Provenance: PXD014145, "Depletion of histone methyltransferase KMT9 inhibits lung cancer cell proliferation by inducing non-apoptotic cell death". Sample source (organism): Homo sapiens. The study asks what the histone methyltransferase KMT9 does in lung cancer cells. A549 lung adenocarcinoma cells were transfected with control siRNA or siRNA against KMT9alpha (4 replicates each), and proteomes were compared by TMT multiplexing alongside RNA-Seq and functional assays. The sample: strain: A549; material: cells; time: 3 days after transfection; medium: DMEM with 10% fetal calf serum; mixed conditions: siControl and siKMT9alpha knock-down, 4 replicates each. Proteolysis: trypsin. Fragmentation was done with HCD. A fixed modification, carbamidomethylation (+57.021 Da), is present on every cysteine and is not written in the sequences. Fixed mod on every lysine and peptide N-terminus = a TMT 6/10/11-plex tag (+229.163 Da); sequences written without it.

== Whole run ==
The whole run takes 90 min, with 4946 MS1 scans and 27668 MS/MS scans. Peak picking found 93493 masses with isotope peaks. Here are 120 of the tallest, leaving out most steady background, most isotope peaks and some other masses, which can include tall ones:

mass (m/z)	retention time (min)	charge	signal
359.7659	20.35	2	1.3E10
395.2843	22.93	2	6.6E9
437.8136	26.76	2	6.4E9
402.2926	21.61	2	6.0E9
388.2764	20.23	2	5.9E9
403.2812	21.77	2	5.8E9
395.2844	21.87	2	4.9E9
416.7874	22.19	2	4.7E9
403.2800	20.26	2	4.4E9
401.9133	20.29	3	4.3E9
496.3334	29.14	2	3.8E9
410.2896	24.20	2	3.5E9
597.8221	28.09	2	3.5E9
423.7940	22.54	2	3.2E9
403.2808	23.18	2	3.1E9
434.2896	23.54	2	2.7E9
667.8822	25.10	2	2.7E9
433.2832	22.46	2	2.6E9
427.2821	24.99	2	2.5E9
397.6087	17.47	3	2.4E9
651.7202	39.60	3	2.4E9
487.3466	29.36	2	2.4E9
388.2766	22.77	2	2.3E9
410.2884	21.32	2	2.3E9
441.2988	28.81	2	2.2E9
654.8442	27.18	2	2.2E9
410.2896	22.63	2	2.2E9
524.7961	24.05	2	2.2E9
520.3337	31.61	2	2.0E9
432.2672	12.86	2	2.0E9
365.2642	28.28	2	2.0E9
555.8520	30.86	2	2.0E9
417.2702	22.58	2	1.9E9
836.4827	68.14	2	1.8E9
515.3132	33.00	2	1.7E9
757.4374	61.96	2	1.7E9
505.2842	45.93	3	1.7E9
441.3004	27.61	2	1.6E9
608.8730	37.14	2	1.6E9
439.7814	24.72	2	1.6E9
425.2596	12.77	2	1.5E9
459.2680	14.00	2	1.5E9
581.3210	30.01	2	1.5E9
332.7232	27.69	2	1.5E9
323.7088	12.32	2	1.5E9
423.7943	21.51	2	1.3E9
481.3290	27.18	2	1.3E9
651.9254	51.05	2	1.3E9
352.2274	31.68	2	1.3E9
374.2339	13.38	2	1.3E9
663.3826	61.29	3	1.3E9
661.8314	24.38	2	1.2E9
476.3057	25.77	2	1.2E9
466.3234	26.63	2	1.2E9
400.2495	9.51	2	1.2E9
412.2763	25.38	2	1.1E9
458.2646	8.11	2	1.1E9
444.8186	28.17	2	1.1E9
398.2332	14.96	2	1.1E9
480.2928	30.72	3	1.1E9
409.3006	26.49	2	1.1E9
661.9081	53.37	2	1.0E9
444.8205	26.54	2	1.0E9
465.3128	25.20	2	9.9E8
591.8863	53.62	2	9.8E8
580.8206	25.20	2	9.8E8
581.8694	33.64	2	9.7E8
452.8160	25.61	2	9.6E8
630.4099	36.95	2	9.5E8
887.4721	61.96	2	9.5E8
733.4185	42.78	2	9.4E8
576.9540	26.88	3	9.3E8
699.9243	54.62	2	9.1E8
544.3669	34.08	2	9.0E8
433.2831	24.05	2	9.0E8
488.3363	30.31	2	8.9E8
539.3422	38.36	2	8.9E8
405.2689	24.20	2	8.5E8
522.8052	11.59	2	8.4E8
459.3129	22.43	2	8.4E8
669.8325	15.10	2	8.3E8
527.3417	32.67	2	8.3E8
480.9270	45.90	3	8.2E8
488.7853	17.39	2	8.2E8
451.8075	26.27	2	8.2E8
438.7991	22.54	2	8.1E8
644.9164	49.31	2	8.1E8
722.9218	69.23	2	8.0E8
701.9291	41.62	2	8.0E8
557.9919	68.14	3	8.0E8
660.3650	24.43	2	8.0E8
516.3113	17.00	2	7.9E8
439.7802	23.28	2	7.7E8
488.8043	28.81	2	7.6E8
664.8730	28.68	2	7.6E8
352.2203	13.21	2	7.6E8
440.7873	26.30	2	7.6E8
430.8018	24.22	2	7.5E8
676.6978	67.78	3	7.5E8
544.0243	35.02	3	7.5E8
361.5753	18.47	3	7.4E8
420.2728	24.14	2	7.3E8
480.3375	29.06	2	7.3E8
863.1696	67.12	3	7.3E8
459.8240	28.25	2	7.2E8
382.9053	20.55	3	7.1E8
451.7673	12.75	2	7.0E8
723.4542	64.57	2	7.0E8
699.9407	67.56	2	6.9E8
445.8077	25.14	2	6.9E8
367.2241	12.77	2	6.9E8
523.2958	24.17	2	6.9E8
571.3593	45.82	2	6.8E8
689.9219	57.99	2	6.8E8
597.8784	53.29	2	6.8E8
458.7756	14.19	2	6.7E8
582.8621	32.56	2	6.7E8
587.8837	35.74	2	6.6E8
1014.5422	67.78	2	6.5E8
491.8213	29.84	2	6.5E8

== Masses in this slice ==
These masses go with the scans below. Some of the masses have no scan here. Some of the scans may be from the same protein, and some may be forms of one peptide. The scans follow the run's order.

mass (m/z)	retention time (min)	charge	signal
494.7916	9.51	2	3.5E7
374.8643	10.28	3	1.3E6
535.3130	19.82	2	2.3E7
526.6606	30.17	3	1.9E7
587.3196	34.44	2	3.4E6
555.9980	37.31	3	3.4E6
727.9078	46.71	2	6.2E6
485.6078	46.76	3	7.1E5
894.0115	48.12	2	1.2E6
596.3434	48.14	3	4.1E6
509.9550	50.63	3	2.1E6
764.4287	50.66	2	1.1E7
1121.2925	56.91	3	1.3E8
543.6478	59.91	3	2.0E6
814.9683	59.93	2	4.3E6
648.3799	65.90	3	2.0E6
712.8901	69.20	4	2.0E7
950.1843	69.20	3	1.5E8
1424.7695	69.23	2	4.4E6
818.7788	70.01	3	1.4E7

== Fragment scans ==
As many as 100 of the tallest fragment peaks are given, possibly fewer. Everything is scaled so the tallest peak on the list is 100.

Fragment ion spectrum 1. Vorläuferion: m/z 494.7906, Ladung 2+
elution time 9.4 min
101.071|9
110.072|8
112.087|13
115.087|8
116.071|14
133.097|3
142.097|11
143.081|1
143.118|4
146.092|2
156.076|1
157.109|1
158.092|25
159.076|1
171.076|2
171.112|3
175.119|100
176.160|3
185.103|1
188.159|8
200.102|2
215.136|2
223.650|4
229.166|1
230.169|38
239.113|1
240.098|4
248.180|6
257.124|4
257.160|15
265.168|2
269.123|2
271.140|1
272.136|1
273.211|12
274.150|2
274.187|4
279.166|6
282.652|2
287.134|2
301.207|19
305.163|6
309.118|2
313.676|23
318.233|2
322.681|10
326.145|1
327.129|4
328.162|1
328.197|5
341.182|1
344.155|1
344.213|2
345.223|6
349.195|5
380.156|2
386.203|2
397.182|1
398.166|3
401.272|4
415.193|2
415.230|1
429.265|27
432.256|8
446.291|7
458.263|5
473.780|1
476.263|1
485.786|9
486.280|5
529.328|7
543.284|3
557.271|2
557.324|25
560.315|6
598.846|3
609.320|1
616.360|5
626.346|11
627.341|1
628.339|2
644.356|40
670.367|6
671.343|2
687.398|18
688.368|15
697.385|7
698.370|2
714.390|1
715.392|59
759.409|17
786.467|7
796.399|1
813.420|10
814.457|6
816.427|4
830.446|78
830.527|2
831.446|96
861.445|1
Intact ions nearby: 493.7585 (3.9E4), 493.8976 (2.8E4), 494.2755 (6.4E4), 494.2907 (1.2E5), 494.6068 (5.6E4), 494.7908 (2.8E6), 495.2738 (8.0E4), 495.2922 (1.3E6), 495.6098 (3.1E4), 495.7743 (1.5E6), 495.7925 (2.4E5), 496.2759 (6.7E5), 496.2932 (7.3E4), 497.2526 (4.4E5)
Fragment annotation: Q immonium at 101.071, R-17 immonium at 112.087, internal AV-28 at 143.118, y1-18 at 157.109, y1-17 at 158.092, internal SA at 159.076, internal AV at 171.112, y1 at 175.119, cleaved tag at 230.169, internal QQ at 257.124, y2-17 at 257.160, internal QSA-18 at 269.123, a1 at 273.211, y2 at 274.187, internal QSA at 287.134, b1 at 301.207, internal QQS-18 at 326.145, y3-17 at 328.197, internal QQS at 344.155, y3 at 345.223, internal QSAV at 386.203, a2 at 401.272, internal QQSA at 415.193, y4-17 at 415.230, b2 at 429.265, y4 at 432.256, precursor-18^2+ at 485.786, precursor-17^2+ at 486.280, a3 at 529.328, y5-17 at 543.284, b3 at 557.324, y5 at 560.315, a4 at 616.360, b4-18 at 626.346, b4 at 644.356, y6-18 at 670.367, y6-17 at 671.343, a5 at 687.398, y6 at 688.368, b5-18 at 697.385, b5-17 at 698.370, b5 at 715.392, a6 at 786.467, b6 at 814.457
Candidates, best first:
#1 AQQSAVR (99%)
Protein: Suppressor of SWI4 1 homolog (PPAN, Q9NQ55)

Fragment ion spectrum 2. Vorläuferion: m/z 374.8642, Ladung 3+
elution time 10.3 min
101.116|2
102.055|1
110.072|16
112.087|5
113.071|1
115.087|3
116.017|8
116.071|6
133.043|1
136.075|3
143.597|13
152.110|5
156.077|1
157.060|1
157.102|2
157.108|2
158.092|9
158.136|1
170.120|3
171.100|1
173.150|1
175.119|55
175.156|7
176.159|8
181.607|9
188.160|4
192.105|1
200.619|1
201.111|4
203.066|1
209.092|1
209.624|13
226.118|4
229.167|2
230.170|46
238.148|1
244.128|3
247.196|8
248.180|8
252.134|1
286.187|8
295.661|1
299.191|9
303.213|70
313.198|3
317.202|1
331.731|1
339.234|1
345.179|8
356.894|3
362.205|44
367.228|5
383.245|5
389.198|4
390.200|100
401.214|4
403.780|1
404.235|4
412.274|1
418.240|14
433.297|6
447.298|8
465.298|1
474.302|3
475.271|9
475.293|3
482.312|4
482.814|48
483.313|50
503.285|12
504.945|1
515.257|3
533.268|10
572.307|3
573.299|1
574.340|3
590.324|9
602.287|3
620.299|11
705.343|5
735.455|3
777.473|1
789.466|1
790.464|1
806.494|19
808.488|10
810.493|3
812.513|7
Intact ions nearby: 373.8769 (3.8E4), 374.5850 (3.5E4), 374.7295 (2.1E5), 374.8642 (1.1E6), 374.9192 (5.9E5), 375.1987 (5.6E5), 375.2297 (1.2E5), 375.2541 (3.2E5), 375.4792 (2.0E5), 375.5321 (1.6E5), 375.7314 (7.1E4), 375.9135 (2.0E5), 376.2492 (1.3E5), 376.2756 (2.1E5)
Fragment annotation: E immonium at 102.055, R-17 immonium at 112.087, C(cam) immonium at 133.043, y1-18 at 157.108, y1-17 at 158.092, y1 at 175.119, cleaved tag at 230.170, a1 at 362.205, b1 at 390.200, a2 at 475.293, b2 at 503.285, y4-18 at 515.257, y4 at 533.268, b3-18 at 572.307, y5-18 at 602.287, y5 at 620.299
Candidates, best first:
#1 CLSTEQR (85%)
Protein: Sorbin and SH3 domain-containing protein 1 (SORBS1, Q9BX66)

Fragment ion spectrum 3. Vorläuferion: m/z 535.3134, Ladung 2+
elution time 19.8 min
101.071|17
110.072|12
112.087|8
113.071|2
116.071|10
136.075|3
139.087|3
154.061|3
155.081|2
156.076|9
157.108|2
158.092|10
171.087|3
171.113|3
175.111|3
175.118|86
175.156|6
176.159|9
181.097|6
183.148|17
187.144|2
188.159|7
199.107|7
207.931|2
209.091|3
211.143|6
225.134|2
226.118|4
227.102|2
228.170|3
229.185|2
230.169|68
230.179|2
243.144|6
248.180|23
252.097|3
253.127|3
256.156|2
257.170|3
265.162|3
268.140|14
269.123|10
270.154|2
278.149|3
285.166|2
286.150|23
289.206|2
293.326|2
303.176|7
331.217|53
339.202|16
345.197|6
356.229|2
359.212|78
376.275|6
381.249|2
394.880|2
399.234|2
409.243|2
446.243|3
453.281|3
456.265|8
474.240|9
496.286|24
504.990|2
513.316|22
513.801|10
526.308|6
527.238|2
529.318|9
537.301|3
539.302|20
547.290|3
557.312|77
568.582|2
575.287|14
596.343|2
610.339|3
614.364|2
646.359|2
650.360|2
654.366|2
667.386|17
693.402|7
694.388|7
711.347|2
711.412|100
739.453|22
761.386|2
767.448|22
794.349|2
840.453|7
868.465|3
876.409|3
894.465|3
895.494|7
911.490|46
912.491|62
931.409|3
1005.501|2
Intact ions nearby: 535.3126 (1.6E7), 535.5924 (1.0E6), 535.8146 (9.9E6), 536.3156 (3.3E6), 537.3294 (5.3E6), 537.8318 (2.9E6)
Fragment annotation: Q immonium at 101.071, R-17 immonium at 112.087, y1-18 at 157.108, y1-17 at 158.092, internal PT-28 at 171.113, y1 at 175.118, internal PT-18 at 181.097, internal PI-28 at 183.148, internal PT at 199.107, internal PI at 211.143, cleaved tag at 230.169, y2-18 at 285.166, y2-17 at 286.150, y2 at 303.176, a1 at 331.217, internal PIQ at 339.202, b1 at 359.212, y3-17 at 399.234, internal PTPI at 409.243, b2 at 456.265, y4-17 at 496.286, y4 at 513.316, precursor-18^2+ at 526.308, a3 at 529.318, internal PTPIQ at 537.301, b3-18 at 539.302, b3 at 557.312, y5-18 at 596.343, y5 at 614.364, b4 at 654.366, y6-18 at 693.402, y6-17 at 694.388, y6 at 711.412, a5 at 739.453, b5 at 767.448
Candidates, best first:
#1 EPTPIQR (99%)
Protein: Probable ATP-dependent RNA helicase DDX23 (DDX23, Q9BUQ8)

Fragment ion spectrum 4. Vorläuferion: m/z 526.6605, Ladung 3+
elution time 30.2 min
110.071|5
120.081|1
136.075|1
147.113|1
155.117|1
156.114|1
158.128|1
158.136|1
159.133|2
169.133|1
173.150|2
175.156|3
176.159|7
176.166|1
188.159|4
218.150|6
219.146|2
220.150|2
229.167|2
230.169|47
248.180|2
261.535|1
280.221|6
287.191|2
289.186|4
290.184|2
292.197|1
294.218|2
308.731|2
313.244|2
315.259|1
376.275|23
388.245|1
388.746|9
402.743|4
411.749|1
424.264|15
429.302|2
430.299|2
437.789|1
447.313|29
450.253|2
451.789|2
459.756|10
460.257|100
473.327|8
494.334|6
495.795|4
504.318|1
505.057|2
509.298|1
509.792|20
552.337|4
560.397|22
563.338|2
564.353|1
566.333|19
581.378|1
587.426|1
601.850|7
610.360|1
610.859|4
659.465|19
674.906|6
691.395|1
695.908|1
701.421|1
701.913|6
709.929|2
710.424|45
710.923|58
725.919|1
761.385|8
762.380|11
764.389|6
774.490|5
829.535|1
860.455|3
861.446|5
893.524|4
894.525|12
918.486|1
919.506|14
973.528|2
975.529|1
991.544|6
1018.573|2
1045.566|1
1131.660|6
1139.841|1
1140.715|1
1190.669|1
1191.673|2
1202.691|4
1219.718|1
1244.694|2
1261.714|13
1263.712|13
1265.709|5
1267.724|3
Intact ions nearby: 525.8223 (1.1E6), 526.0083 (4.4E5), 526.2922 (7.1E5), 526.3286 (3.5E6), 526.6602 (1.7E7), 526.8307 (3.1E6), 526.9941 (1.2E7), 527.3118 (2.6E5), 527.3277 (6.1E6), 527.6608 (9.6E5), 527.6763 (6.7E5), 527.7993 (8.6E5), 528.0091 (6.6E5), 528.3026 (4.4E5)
Fragment annotation: cleaved tag at 230.169, b1^2+ at 294.218, y1 at 376.275, b3^2+ at 402.743, y2-18 at 429.302, y2 at 447.313, b4^2+ at 460.257, b5^2+ at 509.792, y3 at 560.397, b6^2+ at 566.333, b1 at 587.426, b7^2+ at 601.850, y4 at 659.465, y5 at 774.490, b4 at 919.506, y7-18 at 973.528, y7 at 991.544, b5 at 1018.573, b6 at 1131.660, b7 at 1202.691
Candidates, best first:
#1 KGCDVLAK (99%)
Protein: Probable ATP-dependent RNA helicase DDX23 (DDX23, Q9BUQ8)

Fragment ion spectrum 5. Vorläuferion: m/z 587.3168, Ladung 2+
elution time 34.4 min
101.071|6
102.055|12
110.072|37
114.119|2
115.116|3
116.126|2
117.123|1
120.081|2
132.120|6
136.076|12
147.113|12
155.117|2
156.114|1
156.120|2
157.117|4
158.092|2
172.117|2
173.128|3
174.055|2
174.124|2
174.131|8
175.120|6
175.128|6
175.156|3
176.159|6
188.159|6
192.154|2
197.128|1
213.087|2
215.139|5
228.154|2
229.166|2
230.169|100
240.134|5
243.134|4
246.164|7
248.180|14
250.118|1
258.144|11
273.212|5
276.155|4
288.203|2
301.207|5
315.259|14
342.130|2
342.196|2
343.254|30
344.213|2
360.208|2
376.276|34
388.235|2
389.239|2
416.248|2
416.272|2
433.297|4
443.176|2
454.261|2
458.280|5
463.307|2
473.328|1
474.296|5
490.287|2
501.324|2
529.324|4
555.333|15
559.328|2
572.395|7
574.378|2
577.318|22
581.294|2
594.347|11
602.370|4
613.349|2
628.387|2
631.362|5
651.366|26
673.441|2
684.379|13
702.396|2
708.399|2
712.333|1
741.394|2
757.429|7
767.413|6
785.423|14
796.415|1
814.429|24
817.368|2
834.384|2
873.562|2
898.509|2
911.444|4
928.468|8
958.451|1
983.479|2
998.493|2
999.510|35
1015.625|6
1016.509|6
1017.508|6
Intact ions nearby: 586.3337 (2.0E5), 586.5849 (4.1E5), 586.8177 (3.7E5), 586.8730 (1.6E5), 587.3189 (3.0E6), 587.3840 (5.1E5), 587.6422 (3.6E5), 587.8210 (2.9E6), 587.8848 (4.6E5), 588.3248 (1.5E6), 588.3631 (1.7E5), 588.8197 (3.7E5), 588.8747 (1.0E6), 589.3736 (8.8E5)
Fragment annotation: no assignments
Candidates, best first: unassigned

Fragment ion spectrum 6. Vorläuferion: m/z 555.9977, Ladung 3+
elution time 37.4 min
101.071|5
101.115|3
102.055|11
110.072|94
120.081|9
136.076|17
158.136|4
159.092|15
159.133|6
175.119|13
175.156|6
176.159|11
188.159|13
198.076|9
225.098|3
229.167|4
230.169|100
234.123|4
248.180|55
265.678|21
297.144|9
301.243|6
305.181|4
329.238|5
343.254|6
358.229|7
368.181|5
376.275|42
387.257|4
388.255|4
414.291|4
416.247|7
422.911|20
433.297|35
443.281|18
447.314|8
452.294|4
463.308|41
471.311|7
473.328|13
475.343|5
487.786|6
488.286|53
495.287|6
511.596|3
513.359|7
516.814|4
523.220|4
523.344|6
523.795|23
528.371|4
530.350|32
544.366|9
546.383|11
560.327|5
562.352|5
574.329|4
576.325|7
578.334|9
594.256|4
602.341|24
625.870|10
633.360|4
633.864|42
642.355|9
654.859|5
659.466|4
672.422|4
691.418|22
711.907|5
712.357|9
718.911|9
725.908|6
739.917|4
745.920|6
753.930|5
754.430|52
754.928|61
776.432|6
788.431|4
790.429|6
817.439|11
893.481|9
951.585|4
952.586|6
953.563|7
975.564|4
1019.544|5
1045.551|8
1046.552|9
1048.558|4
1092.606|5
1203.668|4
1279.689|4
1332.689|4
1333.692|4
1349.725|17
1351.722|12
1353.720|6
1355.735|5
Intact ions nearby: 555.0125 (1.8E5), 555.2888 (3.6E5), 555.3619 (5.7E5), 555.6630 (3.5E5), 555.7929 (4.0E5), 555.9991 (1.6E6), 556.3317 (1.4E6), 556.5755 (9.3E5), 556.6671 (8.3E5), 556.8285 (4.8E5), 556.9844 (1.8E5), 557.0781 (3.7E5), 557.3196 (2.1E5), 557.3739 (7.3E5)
Fragment annotation: W immonium at 159.092, cleaved tag at 230.169, y1 at 376.275, b2^2+ at 387.257, a1 at 388.255, b1 at 416.247, y2 at 463.308, b4^2+ at 488.286, y3-18 at 560.327, y3 at 578.334, b6^2+ at 602.341, y7^2+ at 625.870, y4 at 691.418, y5-18 at 788.431, y6 at 893.481, b4 at 975.564, b6 at 1203.668
Candidates, best first:
#1 WKSDLDSK (99%)
Protein: Ras-related protein Rab-32 (RAB32, Q13637)

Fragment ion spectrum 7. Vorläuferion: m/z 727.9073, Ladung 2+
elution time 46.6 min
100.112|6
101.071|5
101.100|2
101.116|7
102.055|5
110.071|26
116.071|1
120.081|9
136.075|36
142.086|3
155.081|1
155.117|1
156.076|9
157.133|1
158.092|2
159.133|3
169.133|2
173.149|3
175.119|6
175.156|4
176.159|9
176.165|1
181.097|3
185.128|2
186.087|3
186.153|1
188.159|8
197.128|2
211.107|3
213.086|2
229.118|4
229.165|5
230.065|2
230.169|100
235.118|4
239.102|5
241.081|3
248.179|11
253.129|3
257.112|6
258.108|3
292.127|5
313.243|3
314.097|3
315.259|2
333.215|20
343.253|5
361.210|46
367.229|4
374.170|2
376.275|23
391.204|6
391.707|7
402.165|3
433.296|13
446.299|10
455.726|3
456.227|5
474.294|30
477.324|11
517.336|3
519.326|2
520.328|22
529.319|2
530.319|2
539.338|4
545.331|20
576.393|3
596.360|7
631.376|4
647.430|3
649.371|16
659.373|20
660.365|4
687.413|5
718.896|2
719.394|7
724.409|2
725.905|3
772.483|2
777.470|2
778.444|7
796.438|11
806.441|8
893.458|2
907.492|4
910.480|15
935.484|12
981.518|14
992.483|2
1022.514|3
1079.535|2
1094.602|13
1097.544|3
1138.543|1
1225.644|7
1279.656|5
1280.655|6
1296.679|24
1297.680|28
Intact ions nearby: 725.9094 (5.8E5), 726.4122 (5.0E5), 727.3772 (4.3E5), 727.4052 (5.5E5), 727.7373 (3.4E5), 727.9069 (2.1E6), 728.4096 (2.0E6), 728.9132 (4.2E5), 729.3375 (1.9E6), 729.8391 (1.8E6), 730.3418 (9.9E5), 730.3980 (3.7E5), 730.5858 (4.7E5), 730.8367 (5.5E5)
Fragment annotation: E immonium at 102.055, F immonium at 120.081, internal LA-28 at 157.133, internal AN-28 at 158.092, internal LA at 185.128, internal AN at 186.087, cleaved tag at 230.169, a1 at 333.215, b1 at 361.210, y1 at 376.275, y2 at 433.296, a2 at 446.299, b2 at 474.294, a3 at 517.336, y3 at 520.328, b3 at 545.331, a4 at 631.376, y4 at 649.371, b4 at 659.373, precursor-18^2+ at 718.896, precursor-17^2+ at 719.394, a5 at 778.444, y5 at 796.438, b5 at 806.441, y6-17 at 893.458, a6 at 907.492, y6 at 910.480, b6 at 935.484, y7 at 981.518, b7 at 1022.514, b8 at 1079.535, y8 at 1094.602
Candidates, best first:
#1 MLANFESGK (99%)
Protein: Probable ATP-dependent RNA helicase DDX23 (DDX23, Q9BUQ8)

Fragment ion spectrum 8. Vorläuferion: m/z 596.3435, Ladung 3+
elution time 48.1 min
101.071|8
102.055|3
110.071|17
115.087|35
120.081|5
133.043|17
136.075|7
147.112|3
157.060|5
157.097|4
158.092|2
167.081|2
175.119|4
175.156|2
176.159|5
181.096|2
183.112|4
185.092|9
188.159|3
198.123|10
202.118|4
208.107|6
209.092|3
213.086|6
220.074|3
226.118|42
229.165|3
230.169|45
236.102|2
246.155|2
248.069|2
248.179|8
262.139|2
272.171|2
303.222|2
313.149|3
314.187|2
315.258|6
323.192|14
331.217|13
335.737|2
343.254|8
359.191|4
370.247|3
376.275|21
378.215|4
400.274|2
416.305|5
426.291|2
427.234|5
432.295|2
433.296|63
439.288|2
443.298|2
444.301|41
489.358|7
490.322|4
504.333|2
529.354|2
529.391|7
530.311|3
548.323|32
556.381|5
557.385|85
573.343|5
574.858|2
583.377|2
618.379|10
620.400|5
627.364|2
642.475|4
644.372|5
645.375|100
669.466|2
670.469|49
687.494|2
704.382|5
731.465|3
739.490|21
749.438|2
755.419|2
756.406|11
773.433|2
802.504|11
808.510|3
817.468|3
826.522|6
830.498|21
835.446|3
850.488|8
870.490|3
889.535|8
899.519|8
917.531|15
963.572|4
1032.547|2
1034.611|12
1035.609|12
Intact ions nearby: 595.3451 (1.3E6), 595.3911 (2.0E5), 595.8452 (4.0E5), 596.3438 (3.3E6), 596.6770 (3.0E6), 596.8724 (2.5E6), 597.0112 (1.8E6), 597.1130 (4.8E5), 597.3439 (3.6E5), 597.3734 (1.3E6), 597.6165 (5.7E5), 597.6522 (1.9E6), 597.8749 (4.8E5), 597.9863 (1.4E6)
Fragment annotation: Q immonium at 101.071, C(cam) immonium at 133.043, internal SP-28 at 157.097, internal SP-18 at 167.081, internal SP at 185.092, internal PQ-28 at 198.123, internal PD at 213.086, internal CS-28 at 220.074, internal PQ at 226.118, cleaved tag at 230.169, internal CS at 248.069, a1 at 303.222, internal SPQ at 313.149, y4-18^2+ at 314.187, y4^2+ at 323.192, b1 at 331.217, y1 at 376.275, y5-18^2+ at 378.215, a2 at 416.305, b2-18 at 426.291, y6-17^2+ at 427.234, y2 at 433.296, b2 at 444.301, a3 at 529.391, y3-18 at 530.311, y3 at 548.323, b3 at 557.385, y4-18 at 627.364, a4 at 642.475, y4 at 645.375, b4 at 670.469, y5-18 at 755.419, y5-17 at 756.406, y5 at 773.433, a5 at 802.504, b5 at 830.498, y6 at 870.490, a6 at 889.535, b6-18 at 899.519, b6 at 917.531
Candidates, best first:
#1 TLLLCSPQPDGK (99%)
Protein: tRNA-splicing endonuclease subunit Sen34 (TSEN34, Q9BSV6)

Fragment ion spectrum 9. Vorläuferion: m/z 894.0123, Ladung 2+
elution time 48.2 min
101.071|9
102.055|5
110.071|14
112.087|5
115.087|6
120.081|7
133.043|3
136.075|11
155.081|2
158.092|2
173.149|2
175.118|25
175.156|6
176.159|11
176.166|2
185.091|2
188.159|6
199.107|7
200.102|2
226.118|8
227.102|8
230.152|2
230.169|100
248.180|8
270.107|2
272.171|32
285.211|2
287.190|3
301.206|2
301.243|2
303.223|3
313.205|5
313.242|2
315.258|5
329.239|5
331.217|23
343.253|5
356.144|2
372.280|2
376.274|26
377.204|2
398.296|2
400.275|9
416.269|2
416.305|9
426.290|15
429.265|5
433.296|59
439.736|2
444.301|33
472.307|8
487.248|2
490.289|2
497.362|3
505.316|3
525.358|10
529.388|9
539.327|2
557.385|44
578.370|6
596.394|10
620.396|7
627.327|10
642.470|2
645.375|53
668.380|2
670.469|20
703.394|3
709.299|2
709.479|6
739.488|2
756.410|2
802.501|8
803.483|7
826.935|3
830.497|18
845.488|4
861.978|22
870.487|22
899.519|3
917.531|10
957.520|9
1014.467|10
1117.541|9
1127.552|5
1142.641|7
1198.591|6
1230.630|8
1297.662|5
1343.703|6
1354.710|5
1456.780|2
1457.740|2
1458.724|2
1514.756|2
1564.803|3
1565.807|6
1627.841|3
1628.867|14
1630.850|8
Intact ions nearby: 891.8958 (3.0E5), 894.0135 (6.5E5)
Same neutral mass as scan 8, at another charge and at about the same time. Recurring here: scan 8's b3, b4, b5, b6, y1, y2, y4 and y6.
Fragment annotation: Q immonium at 101.071, C(cam) immonium at 133.043, internal SP at 185.091, internal PQ at 226.118, cleaved tag at 230.169, internal PDG at 270.107, a1 at 303.223, b1 at 331.217, y1 at 376.274, y2-17 at 416.269, a2 at 416.305, b2-18 at 426.290, y2 at 433.296, b2 at 444.301, a3 at 529.388, b3 at 557.385, a4 at 642.470, y4 at 645.375, b4 at 670.469, y5-17 at 756.410, a5 at 802.501, b5 at 830.497, y6 at 870.487, b6-18 at 899.519, b6 at 917.531, y7 at 957.520, y8 at 1117.541, b8 at 1142.641, y9 at 1230.630, y10 at 1343.703, b10 at 1354.710
Candidates, best first:
#1 TLLLCSPQPDGK (99%)
Protein: tRNA-splicing endonuclease subunit Sen34 (TSEN34, Q9BSV6)

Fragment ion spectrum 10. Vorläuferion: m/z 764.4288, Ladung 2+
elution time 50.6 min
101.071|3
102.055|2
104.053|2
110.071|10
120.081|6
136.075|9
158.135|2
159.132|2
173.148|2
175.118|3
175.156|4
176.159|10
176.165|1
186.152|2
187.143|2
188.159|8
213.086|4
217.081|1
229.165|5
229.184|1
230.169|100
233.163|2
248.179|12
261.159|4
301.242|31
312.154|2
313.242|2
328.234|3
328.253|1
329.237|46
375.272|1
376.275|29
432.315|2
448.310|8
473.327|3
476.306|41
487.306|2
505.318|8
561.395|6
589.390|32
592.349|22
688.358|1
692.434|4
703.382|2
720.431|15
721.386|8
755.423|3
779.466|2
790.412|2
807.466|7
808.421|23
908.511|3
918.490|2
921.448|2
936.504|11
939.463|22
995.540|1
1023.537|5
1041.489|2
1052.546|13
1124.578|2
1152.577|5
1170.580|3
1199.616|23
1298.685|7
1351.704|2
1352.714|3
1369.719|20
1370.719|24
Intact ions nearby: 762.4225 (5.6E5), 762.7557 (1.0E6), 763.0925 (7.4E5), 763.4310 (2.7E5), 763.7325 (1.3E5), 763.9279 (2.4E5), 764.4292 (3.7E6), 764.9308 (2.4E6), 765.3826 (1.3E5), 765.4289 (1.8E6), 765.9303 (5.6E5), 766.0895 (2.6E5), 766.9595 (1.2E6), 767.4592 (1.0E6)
Fragment annotation: E immonium at 102.055, M immonium at 104.053, F immonium at 120.081, internal SE at 217.081, cleaved tag at 230.169, internal FL-28 at 233.163, internal FL at 261.159, a1 at 301.242, b1 at 329.237, y1 at 376.275, a2 at 448.310, b2 at 476.306, y2-18 at 487.306, y2 at 505.318, a3 at 561.395, b3 at 589.390, y3 at 592.349, a4 at 692.434, y4-18 at 703.382, b4 at 720.431, y4 at 721.386, precursor-18^2+ at 755.423, a5 at 779.466, y5-18 at 790.412, b5 at 807.466, y5 at 808.421, a6 at 908.511, b6-18 at 918.490, y6-18 at 921.448, b6 at 936.504, y6 at 939.463, a7 at 995.540, b7 at 1023.537, y7 at 1052.546, a8 at 1124.578, b8 at 1152.577, y8 at 1199.616
Candidates, best first:
#1 VFLMSESEK (99%)
Protein: Probable ATP-dependent RNA helicase DDX23 (DDX23, Q9BUQ8)

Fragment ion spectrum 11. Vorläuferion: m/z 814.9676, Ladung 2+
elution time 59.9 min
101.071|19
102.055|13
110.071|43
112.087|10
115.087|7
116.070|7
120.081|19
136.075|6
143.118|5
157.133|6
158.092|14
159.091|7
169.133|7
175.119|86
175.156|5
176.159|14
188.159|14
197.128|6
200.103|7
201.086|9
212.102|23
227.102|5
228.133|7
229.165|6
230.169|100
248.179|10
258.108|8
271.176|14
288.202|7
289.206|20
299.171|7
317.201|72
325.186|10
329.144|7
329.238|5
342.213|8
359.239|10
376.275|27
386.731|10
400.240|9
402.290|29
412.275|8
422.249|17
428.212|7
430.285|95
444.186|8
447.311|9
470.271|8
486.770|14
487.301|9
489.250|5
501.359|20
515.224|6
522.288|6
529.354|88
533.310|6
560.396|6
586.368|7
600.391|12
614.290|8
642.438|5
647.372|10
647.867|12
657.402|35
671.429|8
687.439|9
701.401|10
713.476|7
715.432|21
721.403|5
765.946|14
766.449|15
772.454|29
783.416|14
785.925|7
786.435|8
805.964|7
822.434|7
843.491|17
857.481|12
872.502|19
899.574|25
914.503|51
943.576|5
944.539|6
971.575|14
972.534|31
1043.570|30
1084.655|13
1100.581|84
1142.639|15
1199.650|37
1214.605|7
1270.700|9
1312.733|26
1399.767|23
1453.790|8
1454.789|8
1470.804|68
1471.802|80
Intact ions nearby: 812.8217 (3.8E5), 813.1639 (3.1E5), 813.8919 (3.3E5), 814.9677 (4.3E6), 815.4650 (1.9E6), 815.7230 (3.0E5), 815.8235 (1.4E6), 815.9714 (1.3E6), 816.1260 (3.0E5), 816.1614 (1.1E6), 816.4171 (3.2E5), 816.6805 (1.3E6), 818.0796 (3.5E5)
Fragment annotation: Q immonium at 101.071, E immonium at 102.055, R-17 immonium at 112.087, y1-17 at 158.092, W immonium at 159.091, y1 at 175.119, internal QA at 200.103, internal AE at 201.086, internal VQ at 228.133, cleaved tag at 230.169, internal GAE at 258.108, y2-17 at 271.176, y2 at 288.202, a1 at 289.206, internal AVQ at 299.171, b1 at 317.201, internal GAEA at 329.144, y3-17 at 342.213, y3 at 359.239, a2 at 402.290, b2-18 at 412.275, internal EAVQ at 428.212, b2 at 430.285, internal WGAE at 444.186, y4-17 at 470.271, y4 at 487.301, a3 at 501.359, b3 at 529.354, y5 at 586.368, y12-18^2+ at 647.867, y6 at 657.402, a4 at 687.439, b4 at 715.432, b5 at 772.454, precursor-18^2+ at 805.964, b6 at 843.491, y8 at 857.481, y9 at 914.503, a7 at 944.539, b7 at 972.534, b8 at 1043.570, y10 at 1100.581, b9 at 1142.639, y11 at 1199.650, b10 at 1270.700, y12 at 1312.733
Candidates, best first:
#1 SLVWGAEAVQALR (99%)
Protein: tRNA-splicing endonuclease subunit Sen34 (TSEN34, Q9BSV6)
Another precursor seems to contribute: GVTIASGGVLPNIHPELLAK [z=3] - y1 at 376.275, y2 at 447.311, y3 at 560.396, b4 at 600.391, b5 at 671.429, b8 at 872.502, y6 at 899.574, b9 at 971.575, b10 at 1084.655

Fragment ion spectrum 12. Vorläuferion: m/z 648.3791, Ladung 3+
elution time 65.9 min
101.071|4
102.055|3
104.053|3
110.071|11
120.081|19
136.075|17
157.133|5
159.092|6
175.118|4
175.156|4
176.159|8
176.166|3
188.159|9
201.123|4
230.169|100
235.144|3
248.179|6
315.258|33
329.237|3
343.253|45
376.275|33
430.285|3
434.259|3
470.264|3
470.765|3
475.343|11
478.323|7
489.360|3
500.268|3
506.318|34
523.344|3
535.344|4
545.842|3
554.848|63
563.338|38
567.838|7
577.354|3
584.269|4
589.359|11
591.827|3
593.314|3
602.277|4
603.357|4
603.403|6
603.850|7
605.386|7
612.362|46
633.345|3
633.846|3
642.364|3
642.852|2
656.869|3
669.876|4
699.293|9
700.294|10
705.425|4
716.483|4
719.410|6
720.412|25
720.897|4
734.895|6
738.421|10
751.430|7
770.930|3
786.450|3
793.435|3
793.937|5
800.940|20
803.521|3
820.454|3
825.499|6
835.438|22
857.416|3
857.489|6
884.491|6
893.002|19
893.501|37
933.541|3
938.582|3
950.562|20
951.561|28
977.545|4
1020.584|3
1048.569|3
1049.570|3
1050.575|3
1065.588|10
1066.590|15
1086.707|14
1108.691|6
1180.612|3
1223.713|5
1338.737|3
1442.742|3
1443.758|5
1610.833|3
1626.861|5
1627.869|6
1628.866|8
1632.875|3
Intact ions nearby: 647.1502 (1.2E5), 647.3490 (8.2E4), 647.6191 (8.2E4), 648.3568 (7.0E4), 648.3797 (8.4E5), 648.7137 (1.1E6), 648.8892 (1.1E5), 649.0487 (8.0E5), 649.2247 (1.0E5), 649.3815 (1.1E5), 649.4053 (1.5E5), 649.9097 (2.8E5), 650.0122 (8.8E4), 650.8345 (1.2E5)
Fragment annotation: no assignments
Candidates, best first: unidentified

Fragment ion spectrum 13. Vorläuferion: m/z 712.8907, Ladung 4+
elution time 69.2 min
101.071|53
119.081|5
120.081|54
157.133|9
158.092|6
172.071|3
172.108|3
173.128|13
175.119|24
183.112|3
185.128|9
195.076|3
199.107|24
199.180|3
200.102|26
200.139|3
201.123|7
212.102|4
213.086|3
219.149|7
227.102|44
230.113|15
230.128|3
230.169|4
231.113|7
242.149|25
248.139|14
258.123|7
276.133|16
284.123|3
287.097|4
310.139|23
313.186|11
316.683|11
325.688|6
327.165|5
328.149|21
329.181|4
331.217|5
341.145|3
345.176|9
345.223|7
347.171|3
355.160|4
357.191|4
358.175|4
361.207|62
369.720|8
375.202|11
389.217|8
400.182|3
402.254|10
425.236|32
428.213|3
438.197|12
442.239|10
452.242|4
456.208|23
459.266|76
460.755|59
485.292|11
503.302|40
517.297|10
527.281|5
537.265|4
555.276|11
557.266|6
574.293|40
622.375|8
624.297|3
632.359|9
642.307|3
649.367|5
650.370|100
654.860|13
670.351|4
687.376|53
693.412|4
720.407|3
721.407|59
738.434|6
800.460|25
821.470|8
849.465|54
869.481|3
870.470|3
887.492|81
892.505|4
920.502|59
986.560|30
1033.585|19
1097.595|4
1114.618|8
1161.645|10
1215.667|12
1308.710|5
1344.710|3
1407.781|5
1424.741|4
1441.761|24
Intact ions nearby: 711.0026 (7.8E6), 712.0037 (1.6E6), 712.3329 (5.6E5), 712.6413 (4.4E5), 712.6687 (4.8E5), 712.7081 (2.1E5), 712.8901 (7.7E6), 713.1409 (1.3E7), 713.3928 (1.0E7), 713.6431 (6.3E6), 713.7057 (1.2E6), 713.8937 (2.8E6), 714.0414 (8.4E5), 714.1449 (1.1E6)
Fragment annotation: Q immonium at 101.071, F immonium at 120.081, internal AL-28 at 157.133, y1-17 at 158.092, internal NG at 172.071, internal AQ-28 at 172.108, internal SL-28 at 173.128, y1 at 175.119, internal SL-18 at 183.112, internal AL at 185.128, internal PE-28 at 199.107, internal AQ at 200.102, internal SL at 201.123, internal TQ-18 at 212.102, internal PE at 227.102, internal TQ at 230.113, cleaved tag at 230.169, internal LQ at 242.149, internal QF-28 at 248.139, internal QF at 276.133, internal DNG at 287.097, internal PET-18 at 310.139, internal QAL at 313.186, internal PET at 328.149, internal TQV at 329.181, b1 at 331.217, y3 at 345.223, internal FAQ at 347.171, internal QFV at 375.202, internal LQF at 389.217, internal LDNG at 400.182, b2 at 402.254, y4-17 at 442.239, internal PETQ at 456.208, y4 at 459.266, b3-18 at 485.292, b3 at 503.302, internal PETQV at 555.276, y5-17 at 557.266, y5 at 574.293, a4 at 622.375, b4-18 at 632.359, internal PETQVS at 642.307, b4 at 650.370, y6-17 at 670.351, y6 at 687.376, a5 at 693.412, b5 at 721.407, y7 at 800.460, a6 at 821.470, b6 at 849.465, y8-18 at 869.481, y8-17 at 870.470, y8 at 887.492, a7 at 892.505, b7 at 920.502, y9 at 986.560, b8 at 1033.585, y10-17 at 1097.595, y10 at 1114.618, b9 at 1161.645, y11 at 1215.667, b10 at 1308.710, y12 at 1344.710, b11 at 1407.781, y13-17 at 1424.741, y13 at 1441.761
Candidates, best first:
#1 TATFAQALQFVPETQVSLLDNGLR (99%)
Protein: Cytochrome b-c1 complex subunit 1, mitochondrial (UQCRC1, P31930)

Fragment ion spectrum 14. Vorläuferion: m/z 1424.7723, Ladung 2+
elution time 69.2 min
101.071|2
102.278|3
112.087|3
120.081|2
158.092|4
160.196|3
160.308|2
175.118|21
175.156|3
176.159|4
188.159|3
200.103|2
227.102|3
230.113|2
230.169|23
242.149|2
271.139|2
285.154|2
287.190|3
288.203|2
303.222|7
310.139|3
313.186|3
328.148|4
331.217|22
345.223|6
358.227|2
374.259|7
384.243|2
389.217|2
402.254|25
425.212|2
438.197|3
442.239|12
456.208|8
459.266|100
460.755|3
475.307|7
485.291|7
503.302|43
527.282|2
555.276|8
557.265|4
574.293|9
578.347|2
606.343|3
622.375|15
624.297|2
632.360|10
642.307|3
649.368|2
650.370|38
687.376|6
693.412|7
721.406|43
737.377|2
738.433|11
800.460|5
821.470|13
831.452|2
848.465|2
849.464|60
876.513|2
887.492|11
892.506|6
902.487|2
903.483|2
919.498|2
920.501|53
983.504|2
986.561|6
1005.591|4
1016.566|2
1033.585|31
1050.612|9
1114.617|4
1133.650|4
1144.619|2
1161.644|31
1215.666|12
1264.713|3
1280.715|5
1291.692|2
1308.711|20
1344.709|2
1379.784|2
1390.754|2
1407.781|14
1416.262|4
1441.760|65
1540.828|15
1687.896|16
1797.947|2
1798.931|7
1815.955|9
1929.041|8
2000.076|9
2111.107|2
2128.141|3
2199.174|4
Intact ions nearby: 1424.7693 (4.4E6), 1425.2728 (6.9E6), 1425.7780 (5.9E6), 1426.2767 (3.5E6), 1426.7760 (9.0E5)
Same neutral mass as scan 13, at another charge and at about the same time. Recurring here: scan 13's y6, y7, y8, y9, y10, y11, y12 and y13.
Fragment annotation: Q immonium at 101.071, R-17 immonium at 112.087, F immonium at 120.081, y1-17 at 158.092, y1 at 175.118, internal AQ at 200.103, internal PE at 227.102, internal TQ at 230.113, cleaved tag at 230.169, internal LQ at 242.149, internal AQA at 271.139, internal NGL at 285.154, y2 at 288.203, a1 at 303.222, internal PET-18 at 310.139, internal QAL at 313.186, internal PET at 328.148, b1 at 331.217, y3 at 345.223, a2 at 374.259, b2-18 at 384.243, internal LQF at 389.217, b2 at 402.254, y4-17 at 442.239, internal PETQ at 456.208, y4 at 459.266, a3 at 475.307, b3-18 at 485.291, b3 at 503.302, internal PETQV at 555.276, y5-17 at 557.265, y5 at 574.293, a4 at 622.375, b4-18 at 632.360, internal PETQVS at 642.307, b4 at 650.370, y6 at 687.376, a5 at 693.412, b5 at 721.406, y7 at 800.460, a6 at 821.470, b6-18 at 831.452, b6 at 849.464, y8 at 887.492, a7 at 892.506, b7-18 at 902.487, b7-17 at 903.483, b7 at 920.501, y9 at 986.561, a8 at 1005.591, b8-17 at 1016.566, b8 at 1033.585, y10 at 1114.617, a9 at 1133.650, b9-17 at 1144.619, b9 at 1161.644, y11 at 1215.666, a10 at 1280.715, b10-17 at 1291.692, b10 at 1308.711, y12 at 1344.709, a11 at 1379.784, b11-17 at 1390.754, b11 at 1407.781, precursor-17^2+ at 1416.262, y13 at 1441.760, y14 at 1540.828, y15 at 1687.896, y16-18 at 1797.947, y16-17 at 1798.931, y16 at 1815.955, y17 at 1929.041, y18 at 2000.076, y19-17 at 2111.107, y19 at 2128.141, y20 at 2199.174
Candidates, best first:
#1 TATFAQALQFVPETQVSLLDNGLR (99%)
Protein: Cytochrome b-c1 complex subunit 1, mitochondrial (UQCRC1, P31930)

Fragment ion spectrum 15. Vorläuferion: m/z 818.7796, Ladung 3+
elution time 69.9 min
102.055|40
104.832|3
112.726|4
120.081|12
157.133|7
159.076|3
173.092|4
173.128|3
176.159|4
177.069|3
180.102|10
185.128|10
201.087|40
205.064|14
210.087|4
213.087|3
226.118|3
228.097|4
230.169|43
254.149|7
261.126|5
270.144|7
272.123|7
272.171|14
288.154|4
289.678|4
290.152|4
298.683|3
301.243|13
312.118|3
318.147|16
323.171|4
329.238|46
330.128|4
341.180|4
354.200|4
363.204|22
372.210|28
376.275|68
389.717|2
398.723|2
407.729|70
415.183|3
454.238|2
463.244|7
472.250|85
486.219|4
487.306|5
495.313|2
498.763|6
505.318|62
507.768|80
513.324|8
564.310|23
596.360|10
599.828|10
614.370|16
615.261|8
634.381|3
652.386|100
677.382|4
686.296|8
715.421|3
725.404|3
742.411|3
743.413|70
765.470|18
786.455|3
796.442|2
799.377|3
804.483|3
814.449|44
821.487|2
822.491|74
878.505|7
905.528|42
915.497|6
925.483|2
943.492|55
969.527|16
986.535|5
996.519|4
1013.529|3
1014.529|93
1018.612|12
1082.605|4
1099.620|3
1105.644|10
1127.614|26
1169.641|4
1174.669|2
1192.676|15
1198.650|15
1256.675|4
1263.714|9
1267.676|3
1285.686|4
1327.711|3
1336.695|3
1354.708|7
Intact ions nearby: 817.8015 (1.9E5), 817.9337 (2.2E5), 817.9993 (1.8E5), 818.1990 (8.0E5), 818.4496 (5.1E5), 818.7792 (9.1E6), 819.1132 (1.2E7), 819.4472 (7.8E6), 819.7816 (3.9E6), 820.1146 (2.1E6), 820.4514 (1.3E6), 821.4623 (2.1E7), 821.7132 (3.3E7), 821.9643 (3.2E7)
Fragment annotation: E immonium at 102.055, F immonium at 120.081, internal AL-28 at 157.133, internal AS at 159.076, internal EA-28 at 173.092, internal M(ox)G-28 at 177.069, internal AL at 185.128, internal EA at 201.087, internal M(ox)G at 205.064, cleaved tag at 230.169, internal LM(ox) at 261.126, internal SSL-18 at 270.144, internal AEA at 272.123, internal SSL at 288.154, a1 at 301.243, internal EAE-18 at 312.118, internal LM(ox)G at 318.147, b1 at 329.238, internal EAE at 330.128, y1 at 376.275, internal PSTE at 415.183, internal PSTEA at 486.219, y2-18 at 487.306, b3-18 at 495.313, y2 at 505.318, b3 at 513.324, b4-18 at 596.360, b4 at 614.370, internal PSTEAE at 615.261, y3-18 at 634.381, y3 at 652.386, a5 at 715.421, b5-18 at 725.404, b5 at 743.413, y4 at 765.470, a6 at 786.455, b6-18 at 796.442, y5-18 at 804.483, b6 at 814.449, y5 at 822.491, y6-64 at 905.528, a7 at 915.497, b7-18 at 925.483, b7 at 943.492, y6 at 969.527, a8 at 986.535, b8-18 at 996.519, b8 at 1014.529, y7-64 at 1018.612, y7 at 1082.605, a9 at 1099.620, y8-64 at 1105.644, b9 at 1127.614, y8 at 1169.641, y9-64 at 1192.676, b10 at 1198.650, y9 at 1256.675, y10-64 at 1263.714, b11-18 at 1267.676, b11 at 1285.686, y10 at 1327.711, b12-18 at 1354.708
Candidates, best first:
#1 VPSTEAEALASSLM(ox)GLFEK (99%)
Protein: Rab GDP dissociation inhibitor beta (GDI2, P50395)

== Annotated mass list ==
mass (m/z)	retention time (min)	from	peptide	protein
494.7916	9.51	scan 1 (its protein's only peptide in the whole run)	AQQSAVR	PPAN (rests on one peptide)
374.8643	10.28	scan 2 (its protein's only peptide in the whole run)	CLSTEQR	SORBS1 (rests on one peptide)
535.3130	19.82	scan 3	EPTPIQR	DDX23
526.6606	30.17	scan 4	KGCDVLAK	DDX23
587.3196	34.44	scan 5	no label	-
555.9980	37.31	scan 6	WKSDLDSK	RAB32
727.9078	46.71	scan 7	MLANFESGK	DDX23
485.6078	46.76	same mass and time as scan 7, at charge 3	MLANFESGK	DDX23
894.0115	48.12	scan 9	TLLLCSPQPDGK	TSEN34
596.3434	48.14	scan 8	TLLLCSPQPDGK	TSEN34
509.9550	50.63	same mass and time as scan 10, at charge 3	VFLMSESEK	DDX23
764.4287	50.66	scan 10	VFLMSESEK	DDX23
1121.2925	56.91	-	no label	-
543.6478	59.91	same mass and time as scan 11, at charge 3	SLVWGAEAVQALR	TSEN34
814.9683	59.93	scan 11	SLVWGAEAVQALR	TSEN34
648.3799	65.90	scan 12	no label	-
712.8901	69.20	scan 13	TATFAQALQFVPETQVSLLDNGLR	UQCRC1
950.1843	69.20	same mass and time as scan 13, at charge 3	TATFAQALQFVPETQVSLLDNGLR	UQCRC1
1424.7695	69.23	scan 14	TATFAQALQFVPETQVSLLDNGLR	UQCRC1
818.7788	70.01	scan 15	VPSTEAEALASSLM(ox)GLFEK	GDI2

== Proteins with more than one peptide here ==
- Scans 3, 4, 7 and 10: 4 peptides of Probable ATP-dependent RNA helicase DDX23 (DDX23, Q9BUQ8). These scans cover residues 413-419, 588-596, 643-651 and 675-682 of its 820 residues.
- Scans 8, 9 and 11: 2 peptides of tRNA-splicing endonuclease subunit Sen34 (TSEN34, Q9BSV6). These scans cover residues 11-23 and 287-298 of its 310 residues.